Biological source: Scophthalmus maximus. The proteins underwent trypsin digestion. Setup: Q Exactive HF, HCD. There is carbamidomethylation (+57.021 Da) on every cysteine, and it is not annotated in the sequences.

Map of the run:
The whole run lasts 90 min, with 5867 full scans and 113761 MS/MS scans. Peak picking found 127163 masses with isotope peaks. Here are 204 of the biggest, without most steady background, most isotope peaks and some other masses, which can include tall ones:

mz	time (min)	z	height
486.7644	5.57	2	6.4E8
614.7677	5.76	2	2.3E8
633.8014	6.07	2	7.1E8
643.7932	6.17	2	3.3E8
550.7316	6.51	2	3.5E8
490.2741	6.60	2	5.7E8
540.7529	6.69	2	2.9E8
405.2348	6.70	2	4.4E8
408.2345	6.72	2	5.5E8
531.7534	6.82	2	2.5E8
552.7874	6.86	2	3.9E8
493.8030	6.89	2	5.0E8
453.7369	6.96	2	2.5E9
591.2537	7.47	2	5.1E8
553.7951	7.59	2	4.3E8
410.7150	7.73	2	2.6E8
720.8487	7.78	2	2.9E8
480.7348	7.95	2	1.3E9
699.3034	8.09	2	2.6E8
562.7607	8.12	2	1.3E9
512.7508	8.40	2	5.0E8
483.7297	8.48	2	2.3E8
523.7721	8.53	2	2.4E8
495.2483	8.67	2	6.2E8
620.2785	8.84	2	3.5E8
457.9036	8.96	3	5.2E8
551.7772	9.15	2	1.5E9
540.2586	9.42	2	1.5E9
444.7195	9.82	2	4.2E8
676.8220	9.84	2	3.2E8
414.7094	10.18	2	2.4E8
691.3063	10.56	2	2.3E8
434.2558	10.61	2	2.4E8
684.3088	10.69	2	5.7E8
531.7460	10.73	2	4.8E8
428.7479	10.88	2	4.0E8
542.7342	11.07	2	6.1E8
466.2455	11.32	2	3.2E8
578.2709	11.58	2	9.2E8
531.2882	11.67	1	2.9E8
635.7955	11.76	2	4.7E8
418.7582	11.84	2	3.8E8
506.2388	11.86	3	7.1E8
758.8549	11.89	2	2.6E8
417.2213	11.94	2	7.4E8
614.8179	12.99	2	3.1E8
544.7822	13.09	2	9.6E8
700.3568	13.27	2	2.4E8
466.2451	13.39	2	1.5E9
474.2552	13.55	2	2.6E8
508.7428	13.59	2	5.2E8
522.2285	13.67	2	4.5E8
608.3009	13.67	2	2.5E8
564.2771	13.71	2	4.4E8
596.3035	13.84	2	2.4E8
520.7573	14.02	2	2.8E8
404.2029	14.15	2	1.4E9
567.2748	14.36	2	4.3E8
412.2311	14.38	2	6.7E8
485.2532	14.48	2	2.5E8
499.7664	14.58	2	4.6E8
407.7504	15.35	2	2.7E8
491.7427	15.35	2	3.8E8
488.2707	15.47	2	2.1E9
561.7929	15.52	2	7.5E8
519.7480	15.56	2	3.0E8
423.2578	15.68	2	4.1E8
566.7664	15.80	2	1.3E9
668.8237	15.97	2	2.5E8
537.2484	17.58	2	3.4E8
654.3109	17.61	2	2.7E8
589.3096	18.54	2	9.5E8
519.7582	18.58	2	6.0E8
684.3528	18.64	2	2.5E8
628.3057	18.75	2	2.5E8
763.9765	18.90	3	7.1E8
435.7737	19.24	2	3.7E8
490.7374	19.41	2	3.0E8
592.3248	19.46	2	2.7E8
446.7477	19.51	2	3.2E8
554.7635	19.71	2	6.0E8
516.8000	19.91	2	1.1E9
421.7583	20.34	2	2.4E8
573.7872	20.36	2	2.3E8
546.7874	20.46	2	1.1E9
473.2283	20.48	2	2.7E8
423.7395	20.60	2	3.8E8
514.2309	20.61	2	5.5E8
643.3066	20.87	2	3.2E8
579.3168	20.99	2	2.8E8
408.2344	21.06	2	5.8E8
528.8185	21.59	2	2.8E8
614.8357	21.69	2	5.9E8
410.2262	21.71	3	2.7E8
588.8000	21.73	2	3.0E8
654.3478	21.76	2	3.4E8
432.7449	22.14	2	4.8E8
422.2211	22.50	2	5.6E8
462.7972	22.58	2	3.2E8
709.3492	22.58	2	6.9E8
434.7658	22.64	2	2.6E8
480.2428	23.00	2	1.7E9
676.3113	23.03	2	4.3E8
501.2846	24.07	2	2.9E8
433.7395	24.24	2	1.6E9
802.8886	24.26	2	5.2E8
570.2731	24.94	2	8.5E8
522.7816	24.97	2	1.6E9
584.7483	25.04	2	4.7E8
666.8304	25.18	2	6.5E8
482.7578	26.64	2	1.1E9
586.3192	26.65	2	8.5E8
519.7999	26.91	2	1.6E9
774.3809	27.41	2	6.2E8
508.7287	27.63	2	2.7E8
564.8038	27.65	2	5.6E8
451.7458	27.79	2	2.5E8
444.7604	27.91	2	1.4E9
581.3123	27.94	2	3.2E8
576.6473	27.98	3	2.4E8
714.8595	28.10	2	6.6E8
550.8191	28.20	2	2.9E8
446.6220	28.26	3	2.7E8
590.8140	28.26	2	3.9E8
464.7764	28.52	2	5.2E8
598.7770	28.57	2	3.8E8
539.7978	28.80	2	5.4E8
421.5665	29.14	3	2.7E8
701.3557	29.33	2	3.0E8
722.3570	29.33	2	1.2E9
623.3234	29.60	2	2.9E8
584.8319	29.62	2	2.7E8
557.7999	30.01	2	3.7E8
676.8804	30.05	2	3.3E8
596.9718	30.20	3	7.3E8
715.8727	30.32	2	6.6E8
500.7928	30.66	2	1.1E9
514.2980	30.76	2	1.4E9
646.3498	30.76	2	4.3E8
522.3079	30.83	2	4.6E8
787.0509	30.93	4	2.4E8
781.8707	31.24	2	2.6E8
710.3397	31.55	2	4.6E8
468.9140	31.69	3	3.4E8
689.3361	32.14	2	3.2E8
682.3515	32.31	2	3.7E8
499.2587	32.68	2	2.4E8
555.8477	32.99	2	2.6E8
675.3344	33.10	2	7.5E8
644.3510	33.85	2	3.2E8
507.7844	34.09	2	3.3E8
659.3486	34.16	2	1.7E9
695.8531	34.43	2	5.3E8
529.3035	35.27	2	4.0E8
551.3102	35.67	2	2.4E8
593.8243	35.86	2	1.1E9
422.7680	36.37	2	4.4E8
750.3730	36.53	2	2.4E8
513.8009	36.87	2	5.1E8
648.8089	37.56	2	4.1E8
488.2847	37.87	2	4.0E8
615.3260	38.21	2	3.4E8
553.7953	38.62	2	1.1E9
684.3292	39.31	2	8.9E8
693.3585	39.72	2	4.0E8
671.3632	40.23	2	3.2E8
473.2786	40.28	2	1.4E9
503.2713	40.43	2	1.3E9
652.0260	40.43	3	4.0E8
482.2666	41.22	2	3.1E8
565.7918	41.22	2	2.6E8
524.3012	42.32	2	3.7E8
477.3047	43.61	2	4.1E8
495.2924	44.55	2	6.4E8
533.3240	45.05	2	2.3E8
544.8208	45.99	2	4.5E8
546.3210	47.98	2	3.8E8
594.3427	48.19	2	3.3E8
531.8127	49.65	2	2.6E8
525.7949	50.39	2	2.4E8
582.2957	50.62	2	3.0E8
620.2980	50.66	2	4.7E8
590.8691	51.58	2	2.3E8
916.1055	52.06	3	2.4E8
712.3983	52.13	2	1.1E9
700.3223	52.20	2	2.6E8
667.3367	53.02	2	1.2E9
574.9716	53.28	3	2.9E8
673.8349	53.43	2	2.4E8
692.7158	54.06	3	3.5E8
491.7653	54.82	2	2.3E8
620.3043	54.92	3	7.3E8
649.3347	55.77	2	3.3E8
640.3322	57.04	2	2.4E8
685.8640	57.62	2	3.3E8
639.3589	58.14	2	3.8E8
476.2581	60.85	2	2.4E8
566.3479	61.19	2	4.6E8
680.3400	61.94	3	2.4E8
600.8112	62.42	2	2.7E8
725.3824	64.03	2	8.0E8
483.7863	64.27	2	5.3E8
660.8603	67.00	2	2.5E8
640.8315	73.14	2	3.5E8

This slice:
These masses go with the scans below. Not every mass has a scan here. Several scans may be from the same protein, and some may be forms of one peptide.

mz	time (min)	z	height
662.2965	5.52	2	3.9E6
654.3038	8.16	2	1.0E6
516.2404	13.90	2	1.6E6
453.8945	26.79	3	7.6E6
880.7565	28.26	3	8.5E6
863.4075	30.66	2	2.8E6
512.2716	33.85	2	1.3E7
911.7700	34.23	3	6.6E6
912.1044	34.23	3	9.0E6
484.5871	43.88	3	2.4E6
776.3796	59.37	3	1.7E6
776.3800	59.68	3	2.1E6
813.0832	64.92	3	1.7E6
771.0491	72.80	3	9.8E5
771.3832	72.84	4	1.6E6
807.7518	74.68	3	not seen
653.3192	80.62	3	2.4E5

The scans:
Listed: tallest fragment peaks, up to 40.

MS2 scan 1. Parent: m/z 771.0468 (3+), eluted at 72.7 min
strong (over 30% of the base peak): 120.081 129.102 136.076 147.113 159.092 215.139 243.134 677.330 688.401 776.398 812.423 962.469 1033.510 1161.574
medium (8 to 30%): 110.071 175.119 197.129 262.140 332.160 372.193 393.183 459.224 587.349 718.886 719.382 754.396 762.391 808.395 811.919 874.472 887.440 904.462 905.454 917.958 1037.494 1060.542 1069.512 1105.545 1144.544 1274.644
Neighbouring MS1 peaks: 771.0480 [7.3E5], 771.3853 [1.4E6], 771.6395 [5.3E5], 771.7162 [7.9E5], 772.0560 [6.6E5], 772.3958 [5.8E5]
Peak labels: y1 +K 147.11, y2 +D 262.14, y3 +M 393.18, y6 +GNI 677.33, y7 +V 776.40, y8 +Q 904.46, y9 +E 1033.51, y10 +Q 1161.57, y11 +I 1274.64, y16(2+) 917.96, b2 +EL 243.13, b7 808.40, b9 +TQ 1037.49, y1-H2O 129.10, y8-NH3 887.44, y10-NH3 1144.54, b3-H2O 372.19, b4-H2O 459.22, a2 215.14, int FSP 332.16, imm. F 120.08, imm. Y 136.08
Possible peptides:
* ELFSPYATQIQEQVGNIMDK, 0.99

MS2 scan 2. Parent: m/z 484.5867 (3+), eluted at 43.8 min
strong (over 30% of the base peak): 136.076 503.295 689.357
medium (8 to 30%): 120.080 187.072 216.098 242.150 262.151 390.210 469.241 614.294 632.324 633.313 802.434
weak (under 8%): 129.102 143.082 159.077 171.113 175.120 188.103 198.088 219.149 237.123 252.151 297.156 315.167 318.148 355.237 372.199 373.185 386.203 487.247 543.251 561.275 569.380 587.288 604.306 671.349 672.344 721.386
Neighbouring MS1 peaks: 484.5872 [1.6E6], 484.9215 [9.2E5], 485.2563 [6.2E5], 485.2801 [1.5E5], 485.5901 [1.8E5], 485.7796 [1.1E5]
Peak labels: y1 +R 175.12, y2 +S 262.15, y3 +Q 390.21, y4 +L 503.30, y4(2+) 252.15, y6 +GE 689.36, y7 +L 802.43, b2 +NT 216.10, b3 +V 315.17, b4 +A 386.20, b5 +T 487.25, y3-H2O 372.20, y3-NH3 373.19, y6-H2O 671.35, b2-H2O 198.09, b3-H2O 297.16, b5-H2O 469.24, a2 188.10, int GE-CO 159.08, int VA 171.11, int GE 187.07, int LQ 242.15, imm. Y 136.08
Possible peptides:
* NTVATYLGELQSR, 0.99

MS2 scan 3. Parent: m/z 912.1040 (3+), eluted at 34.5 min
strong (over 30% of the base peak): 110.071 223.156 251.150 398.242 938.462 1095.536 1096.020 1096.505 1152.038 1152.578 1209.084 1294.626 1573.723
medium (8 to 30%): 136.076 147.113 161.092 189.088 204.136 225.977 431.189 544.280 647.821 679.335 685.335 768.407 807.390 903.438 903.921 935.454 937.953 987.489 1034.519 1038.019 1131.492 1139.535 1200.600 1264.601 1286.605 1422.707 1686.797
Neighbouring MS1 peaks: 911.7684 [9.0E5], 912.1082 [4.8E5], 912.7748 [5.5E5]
Peak labels: y1 +K 147.11, y7 679.34, y8 +Q 807.39, y9 +Q 935.45, y10 +V 1034.52, y12 +PY 1294.63, y12(2+) 647.82, y13 +Q 1422.71, y17(2+) 937.95, y18(2+) +V 987.49, y19(2+) +T 1038.02, y20(2+) +D 1095.54, y22(2+) +NL 1209.08, b2 +TS 189.09, b4 +QN 431.19, b5 +L 544.28, y22-NH3(2+) 1200.60, y23-NH3(2+) 1264.60, a2 161.09, imm. H 110.07, imm. Y 136.08, y17(2+) iso1 938.46
Possible peptides:
* TSQNLDTVSEHVQPYVQQASDSATK with an M+1 precursor, 0.99

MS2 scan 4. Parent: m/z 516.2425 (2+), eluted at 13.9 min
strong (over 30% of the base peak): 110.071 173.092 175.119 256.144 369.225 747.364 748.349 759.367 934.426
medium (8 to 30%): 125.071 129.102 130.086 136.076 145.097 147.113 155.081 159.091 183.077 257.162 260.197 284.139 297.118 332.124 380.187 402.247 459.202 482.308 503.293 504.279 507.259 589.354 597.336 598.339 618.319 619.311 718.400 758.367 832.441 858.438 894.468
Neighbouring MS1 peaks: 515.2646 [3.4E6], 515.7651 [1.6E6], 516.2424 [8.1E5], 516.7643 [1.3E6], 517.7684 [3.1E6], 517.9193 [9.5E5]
Peak labels: y1 +R 175.12, y4 +TVE 504.28, y5 +D 619.31, y6 +E 748.35, y7 +W 934.43, b2 +PW 284.14, y7-NH3(2+) 459.20, a2 256.14, imm. W 159.09
Possible peptides:
* PWEDTVER, 0.99

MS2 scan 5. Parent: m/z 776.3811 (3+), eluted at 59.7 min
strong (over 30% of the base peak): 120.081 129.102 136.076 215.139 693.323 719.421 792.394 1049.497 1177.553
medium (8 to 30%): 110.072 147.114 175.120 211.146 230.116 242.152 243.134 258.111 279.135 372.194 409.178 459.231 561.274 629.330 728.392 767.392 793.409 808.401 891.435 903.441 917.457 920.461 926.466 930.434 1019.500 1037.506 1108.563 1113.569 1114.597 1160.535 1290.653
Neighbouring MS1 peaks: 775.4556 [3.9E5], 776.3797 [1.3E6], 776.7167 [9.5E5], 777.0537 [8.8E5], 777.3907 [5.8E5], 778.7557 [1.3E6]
Compared with scan 1, the neutral mass is about 16.00 Da heavier. Shared peaks include scan 1's b2, b7, b9 and y1. Moved by the same mass: that scan's y3 to 409.18, y6 to 693.32, y7 to 792.39, y8 to 920.46, y9 to 1049.50.
Peak labels: y1 +K 147.11, y3 +M[Oxidation]D 409.18, y6 +GNI 693.32, y7 +V 792.39, y8 +Q 920.46, y9 +E 1049.50, y10 +Q 1177.55, y11 +I 1290.65, b2 +EL 243.13, b7 808.40, b9 +TQ 1037.51, y1-H2O 129.10, y6-CH4SO 629.33, y7-CH4SO 728.39, y8-NH3 903.44, y10-NH3 1160.54, y16-NH3(2+) 917.46, b3-H2O 372.19, b4-H2O 459.23, b8-H2O 891.44, b9-H2O 1019.50, a2 215.14, int TQ 230.12, int QI 242.15, int QE 258.11, int PYATQ 561.27, imm. F 120.08, imm. Y 136.08
Possible peptides:
* ELFSPYATQIQEQVGNIM[Oxidation]DK, 0.99

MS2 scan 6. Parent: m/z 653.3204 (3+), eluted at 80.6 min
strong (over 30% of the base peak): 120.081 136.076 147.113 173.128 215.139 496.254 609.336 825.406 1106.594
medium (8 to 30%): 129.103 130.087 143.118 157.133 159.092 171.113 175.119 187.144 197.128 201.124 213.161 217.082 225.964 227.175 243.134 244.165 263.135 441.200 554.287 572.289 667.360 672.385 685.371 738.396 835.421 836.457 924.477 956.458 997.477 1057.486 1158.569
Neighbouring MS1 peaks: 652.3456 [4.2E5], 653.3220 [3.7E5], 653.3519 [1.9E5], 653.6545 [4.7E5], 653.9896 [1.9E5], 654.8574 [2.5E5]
Peak labels: y1 +R 175.12, y4 +SAY 496.25, y5 +L 609.34, y7 +SE 825.41, y8 +M 956.46, y9 +T 1057.49, b2 +EL 243.13, b5 +DTL 572.29, b6 +I 685.37, b4-H2O 441.20, b5-H2O 554.29, b6-H2O 667.36, a2 215.14, int LS-CO 173.13, int LS 201.12, int DT 217.08, int LI 227.18, imm. Y 136.08
Possible peptides:
* ELDTLITDTMSELSAYR, 0.99

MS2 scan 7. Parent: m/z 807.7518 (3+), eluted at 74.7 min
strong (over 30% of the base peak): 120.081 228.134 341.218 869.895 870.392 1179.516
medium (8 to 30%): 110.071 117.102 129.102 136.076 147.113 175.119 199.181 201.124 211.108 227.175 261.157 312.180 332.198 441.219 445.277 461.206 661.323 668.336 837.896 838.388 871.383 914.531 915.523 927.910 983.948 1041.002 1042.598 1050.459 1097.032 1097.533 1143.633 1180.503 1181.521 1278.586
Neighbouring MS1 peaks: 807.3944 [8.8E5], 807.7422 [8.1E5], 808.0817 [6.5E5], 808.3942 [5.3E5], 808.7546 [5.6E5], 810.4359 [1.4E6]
Peak labels: y1 +K 147.11, y2 +N 261.16, y3 +A 332.20, y4 +L 445.28, y8 914.53, y9 +Q 1042.60, y10 +T 1143.63, b2 +IS 201.12, b6 661.32, b12 1278.59, y1-H2O 129.10, int PYAE 461.21, imm. Y 136.08
Possible peptides:
* ISPYAEMSTGQLTQDLQLLANK, 0.90

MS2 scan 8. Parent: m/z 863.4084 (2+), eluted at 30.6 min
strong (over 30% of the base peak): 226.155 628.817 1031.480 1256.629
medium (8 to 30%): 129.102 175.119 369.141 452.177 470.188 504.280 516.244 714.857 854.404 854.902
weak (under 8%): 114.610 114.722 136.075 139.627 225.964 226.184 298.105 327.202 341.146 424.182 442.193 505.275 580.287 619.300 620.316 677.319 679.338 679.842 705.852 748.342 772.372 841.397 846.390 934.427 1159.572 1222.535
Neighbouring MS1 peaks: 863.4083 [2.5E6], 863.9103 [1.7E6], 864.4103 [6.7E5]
Compared with scan 4, this peptide measures about 694.33 Da heavier. Recurring here: that scan's y1, y4, y5, y6 and y7.
Peak labels: y1 +R 175.12, y4 +TVE 504.28, y5 +D 619.30, y6 +E 748.34, y7 +W 934.43, y8 +P 1031.48, y8(2+) 516.24, y9 +K 1159.57, y9(2+) 580.29, y10 +P 1256.63, y10(2+) 628.82, y11(2+) +T 679.34, y12(2+) +A 714.86, y13(2+) +D 772.37, b3 +[Gln->pyro-Glu]-QAD 298.11, b4 +A 369.14, b5 +T 470.19, b11 1222.54, y12-H2O(2+) 705.85, b5-H2O 452.18, b7-H2O 677.32, a4 341.15, a5 442.19, parent-H2O(2+) 854.40, parent-NH3(2+) 854.90, int PK 226.16, int TPK 327.20, y11(2+) iso1 679.84
Possible peptides:
* [Gln->pyro-Glu]-QADATPKPWEDTVER, 0.99

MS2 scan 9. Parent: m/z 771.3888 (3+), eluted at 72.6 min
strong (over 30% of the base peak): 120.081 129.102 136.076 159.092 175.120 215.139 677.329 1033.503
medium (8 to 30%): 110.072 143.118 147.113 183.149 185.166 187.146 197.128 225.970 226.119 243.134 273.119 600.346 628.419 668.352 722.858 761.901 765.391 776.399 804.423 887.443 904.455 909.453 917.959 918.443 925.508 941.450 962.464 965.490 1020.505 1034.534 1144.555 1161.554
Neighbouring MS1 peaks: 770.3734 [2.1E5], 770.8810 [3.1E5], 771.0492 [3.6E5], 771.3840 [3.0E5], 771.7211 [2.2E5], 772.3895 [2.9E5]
Peak labels: y1 +K 147.11, y6 677.33, y7 +V 776.40, y8 +Q 904.46, y9 +E 1033.50, y10 +Q 1161.55, y16(2+) 917.96, b2 +EL 243.13, y1-H2O 129.10, y8-NH3 887.44, a2 215.14, imm. F 120.08, imm. Y 136.08
Possible peptides:
* ELFSPYATQIQEQVGNIMDK with an M+1 precursor, 0.90

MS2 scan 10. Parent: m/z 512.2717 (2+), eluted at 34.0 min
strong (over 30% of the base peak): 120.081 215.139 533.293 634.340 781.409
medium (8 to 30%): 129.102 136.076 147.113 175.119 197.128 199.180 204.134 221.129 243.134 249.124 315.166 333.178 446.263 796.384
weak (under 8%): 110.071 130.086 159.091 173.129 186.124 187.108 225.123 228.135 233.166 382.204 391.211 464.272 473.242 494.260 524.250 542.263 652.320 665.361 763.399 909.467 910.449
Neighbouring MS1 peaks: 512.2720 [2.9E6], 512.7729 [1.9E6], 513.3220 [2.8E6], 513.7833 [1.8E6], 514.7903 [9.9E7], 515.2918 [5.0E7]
Peak labels: y1 +K 147.11, y2 +G 204.13, y3 +E 333.18, y4 +L 446.26, y5 +S 533.29, y6 +T 634.34, y7 +F 781.41, y7(2+) 391.21, b2 +EL 243.13, y1-H2O 129.10, y1-NH3 130.09, y2-H2O 186.12, y2-NH3 187.11, y3-H2O 315.17, y7-H2O 763.40, y7-H2O(2+) 382.20, b2-H2O 225.12, b4-H2O 473.24, a2 215.14, int FT-CO 221.13, int FT 249.12, imm. F 120.08
Possible peptides:
* ELFTSLEGK, 0.99

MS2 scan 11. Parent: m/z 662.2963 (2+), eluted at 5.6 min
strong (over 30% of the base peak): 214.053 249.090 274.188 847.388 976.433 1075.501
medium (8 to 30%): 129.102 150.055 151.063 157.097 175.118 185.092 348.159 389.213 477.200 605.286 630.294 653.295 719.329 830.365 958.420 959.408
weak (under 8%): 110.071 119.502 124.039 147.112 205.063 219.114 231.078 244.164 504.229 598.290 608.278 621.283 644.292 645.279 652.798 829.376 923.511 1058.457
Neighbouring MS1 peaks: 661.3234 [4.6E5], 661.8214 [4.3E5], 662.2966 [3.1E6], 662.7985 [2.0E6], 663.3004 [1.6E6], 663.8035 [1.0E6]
Peak labels: y1 +R 175.12, y2 +V 274.19, y3 +D 389.21, y5 +TD 605.29, y6 +N 719.33, y7 +Q 847.39, y8 +E 976.43, y9 +V 1075.50, b2 +TM[Oxidation] 249.09, b3 +V 348.16, b4 +E 477.20, y7-H2O 829.38, y7-NH3 830.37, y8-H2O 958.42, y8-NH3 959.41, b2-CH4SO 185.09, b2-H2O 231.08, parent-CH4SO(2+) 630.29, parent-H2O(2+) 653.30
Possible peptides:
* TM[Oxidation]VEQNTDDVR, 0.99

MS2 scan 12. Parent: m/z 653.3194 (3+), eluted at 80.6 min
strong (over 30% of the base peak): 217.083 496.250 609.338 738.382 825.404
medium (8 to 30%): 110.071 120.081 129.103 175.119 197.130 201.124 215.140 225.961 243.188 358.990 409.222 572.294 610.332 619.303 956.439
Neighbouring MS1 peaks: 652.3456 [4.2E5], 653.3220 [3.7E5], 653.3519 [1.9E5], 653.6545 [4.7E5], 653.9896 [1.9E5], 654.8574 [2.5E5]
Same precursor as scan 6 and at about the same time. Shared peaks include that scan's b5, y1, y4, y5, y7 and y8.
Peak labels: y1 +R 175.12, y3 +AY 409.22, y4 +S 496.25, y5 +L 609.34, y6 +E 738.38, y7 +S 825.40, y8 +M 956.44, b5 572.29, a2 215.14, int LS 201.12, int DT 217.08
Possible peptides:
* ELDTLITDTMSELSAYR, 0.99

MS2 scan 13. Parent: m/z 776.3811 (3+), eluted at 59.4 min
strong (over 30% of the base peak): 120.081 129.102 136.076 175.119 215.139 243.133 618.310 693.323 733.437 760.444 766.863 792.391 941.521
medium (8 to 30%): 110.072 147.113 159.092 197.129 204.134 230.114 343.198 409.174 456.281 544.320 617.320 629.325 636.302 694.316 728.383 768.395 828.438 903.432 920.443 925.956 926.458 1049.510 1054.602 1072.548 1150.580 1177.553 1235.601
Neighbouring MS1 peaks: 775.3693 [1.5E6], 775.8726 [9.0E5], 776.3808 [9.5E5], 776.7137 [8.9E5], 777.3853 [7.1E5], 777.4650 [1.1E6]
The same precursor as scan 5 and at about the same time. Recurring here: that scan's b2, y1, y3, y6, y7, y8 and y10.
Peak labels: y1 +K 147.11, y3 +M[Oxidation]D 409.17, y5 +NI 636.30, y6 +G 693.32, y7 +V 792.39, y8 +Q 920.44, y10 +QE 1177.55, y16(2+) 925.96, b2 +EL 243.13, b10 1150.58, y1-H2O 129.10, y6-CH4SO 629.33, y8-NH3 903.43, a2 215.14, int TQ 230.11, int TQI 343.20, imm. F 120.08, imm. Y 136.08, y16(2+) iso1 926.46
Possible peptides:
* ELFSPYATQIQEQVGNIM[Oxidation]DK, 0.99

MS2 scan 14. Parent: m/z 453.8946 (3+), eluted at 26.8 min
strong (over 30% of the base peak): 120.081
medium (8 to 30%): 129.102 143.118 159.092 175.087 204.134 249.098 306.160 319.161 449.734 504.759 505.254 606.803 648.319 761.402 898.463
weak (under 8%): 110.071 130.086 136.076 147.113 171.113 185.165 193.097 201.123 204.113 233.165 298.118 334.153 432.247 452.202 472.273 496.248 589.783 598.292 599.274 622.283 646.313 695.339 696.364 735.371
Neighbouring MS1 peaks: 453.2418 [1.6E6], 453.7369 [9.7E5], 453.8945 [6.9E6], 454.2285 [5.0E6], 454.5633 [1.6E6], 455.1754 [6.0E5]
Peak labels: y1 +K 147.11, y2 +G 204.13, y3 +N[Deamidated] 319.16, y4 +L 432.25, y6 +SE 648.32, y7 +I 761.40, y8 +H 898.46, y8(2+) 449.73, y10(2+) +WQ 606.80, b2 +FW 334.15, b4 +QH 599.27, y1-H2O 129.10, y1-NH3 130.09, y9-H2O(2+) 504.76, y9-NH3(2+) 505.25, y10-NH3(2+) 598.29, a2 306.16, int IS 201.12, int WQH 452.20, imm. H 110.07, imm. F 120.08, imm. W 159.09
Possible peptides:
* FWQHISELN[Deamidated]GK, 0.99

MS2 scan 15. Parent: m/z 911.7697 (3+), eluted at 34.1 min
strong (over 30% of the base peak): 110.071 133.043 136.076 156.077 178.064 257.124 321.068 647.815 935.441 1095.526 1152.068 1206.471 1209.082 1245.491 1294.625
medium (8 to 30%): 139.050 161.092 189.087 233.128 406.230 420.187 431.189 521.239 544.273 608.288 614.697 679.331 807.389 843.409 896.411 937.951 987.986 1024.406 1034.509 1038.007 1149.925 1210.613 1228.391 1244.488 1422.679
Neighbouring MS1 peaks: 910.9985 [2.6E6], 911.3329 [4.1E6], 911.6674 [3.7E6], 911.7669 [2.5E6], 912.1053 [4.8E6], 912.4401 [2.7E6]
Peak labels: y4 406.23, y6 +SD 608.29, y7 +A 679.33, y8 +Q 807.39, y9 +Q 935.44, y10 +V 1034.51, y12 +PY 1294.63, y12(2+) 647.82, y13 +Q 1422.68, y17(2+) 937.95, y19(2+) +TV 1038.01, y20(2+) +D 1095.53, y21(2+) +L 1152.07, y22(2+) +N 1209.08, b2 +TS 189.09, b4 +QN 431.19, b5 +L 544.27, a2 161.09, int QQ 257.12, imm. H 110.07, imm. Y 136.08
Possible peptides:
* TSQNLDTVSEHVQPYVQQASDSATK, 0.99

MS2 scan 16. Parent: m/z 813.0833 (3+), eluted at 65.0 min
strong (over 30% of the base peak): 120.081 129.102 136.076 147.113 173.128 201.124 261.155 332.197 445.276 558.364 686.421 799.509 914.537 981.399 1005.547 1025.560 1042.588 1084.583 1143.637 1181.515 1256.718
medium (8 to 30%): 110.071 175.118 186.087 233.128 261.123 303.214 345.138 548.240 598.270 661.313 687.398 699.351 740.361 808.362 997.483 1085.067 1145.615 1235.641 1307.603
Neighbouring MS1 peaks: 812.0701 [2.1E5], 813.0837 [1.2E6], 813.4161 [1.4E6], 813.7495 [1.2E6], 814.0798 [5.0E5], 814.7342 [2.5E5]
Relative to scan 7, the neutral mass is about 15.99 Da heavier. The peaks in common include that scan's b6, y1, y2, y3, y4, y8, y9 and y10.
Peak labels: y1 +K 147.11, y2 +N 261.16, y3 +A 332.20, y4 +L 445.28, y5 +L 558.36, y6 +Q 686.42, y7 +L 799.51, y8 +D 914.54, y9 +Q 1042.59, y10 +T 1143.64, y11 +L 1256.72, b2 +IS 201.12, b6 661.31, b7 +M[Oxidation] 808.36, b11 1181.52, y1-H2O 129.10, y9-NH3 1025.56, a2 173.13, int GQ 186.09, int PY-CO 233.13, int PY 261.12, imm. Y 136.08
Possible peptides:
* ISPYAEM[Oxidation]STGQLTQDLQLLANK, 0.99

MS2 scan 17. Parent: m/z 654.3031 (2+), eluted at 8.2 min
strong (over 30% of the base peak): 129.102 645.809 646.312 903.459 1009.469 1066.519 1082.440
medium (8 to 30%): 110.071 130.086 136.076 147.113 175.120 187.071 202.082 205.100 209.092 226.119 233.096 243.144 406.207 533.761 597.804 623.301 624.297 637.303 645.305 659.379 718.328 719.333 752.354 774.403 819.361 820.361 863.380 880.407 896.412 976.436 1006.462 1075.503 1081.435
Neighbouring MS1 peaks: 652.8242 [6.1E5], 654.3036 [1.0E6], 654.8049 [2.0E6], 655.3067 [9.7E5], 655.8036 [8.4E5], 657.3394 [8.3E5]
Compared with scan 11, this peptide measures about 15.99 Da lighter. Recurring here: scan 11's y1, y6, y8 and y9.
Peak labels: y1 +R 175.12, y6 719.33, y8 +EQ 976.44, y9 +V 1075.50, b2 +TM 233.10, a2 205.10
Possible peptides:
* TMVEQNTDDVR, 0.90

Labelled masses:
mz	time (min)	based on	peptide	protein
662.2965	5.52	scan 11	TM[Oxidation]VEQNTDDVR	apoeb
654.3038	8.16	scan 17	TMVEQNTDDVR	apoeb
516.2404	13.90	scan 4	PWEDTVER	apoeb
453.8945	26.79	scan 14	FWQHISELN[Deamidated]GK	apoeb
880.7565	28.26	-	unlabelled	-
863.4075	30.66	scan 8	[Gln->pyro-Glu]-QADATPKPWEDTVER	apoeb
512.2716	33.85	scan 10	ELFTSLEGK	apoeb
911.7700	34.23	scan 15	TSQNLDTVSEHVQPYVQQASDSATK	apoeb
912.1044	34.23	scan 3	TSQNLDTVSEHVQPYVQQASDSATK with an M+1 precursor	apoeb
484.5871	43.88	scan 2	NTVATYLGELQSR	apoeb
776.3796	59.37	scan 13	ELFSPYATQIQEQVGNIM[Oxidation]DK	apoeb
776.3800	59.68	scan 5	ELFSPYATQIQEQVGNIM[Oxidation]DK	apoeb
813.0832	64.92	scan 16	ISPYAEM[Oxidation]STGQLTQDLQLLANK	apoeb
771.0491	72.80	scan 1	ELFSPYATQIQEQVGNIMDK	apoeb
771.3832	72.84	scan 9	ELFSPYATQIQEQVGNIMDK with an M+1 precursor	apoeb
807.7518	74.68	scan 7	ISPYAEMSTGQLTQDLQLLANK	apoeb
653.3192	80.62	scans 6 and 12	ELDTLITDTMSELSAYR	apoeb

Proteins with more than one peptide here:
- Scans 1, 2, 3, 4, 5, 6, 7, 8, 9, 10, 11, 12, 13, 14, 15, 16 and 17: 10 peptides of Apolipoprotein E (apoeb, A0A2U9AX96). These scans cover residues 23-48, 64-80, 87-108, 129-139, 162-199, 236-244 and 250-269 of its 276 residues.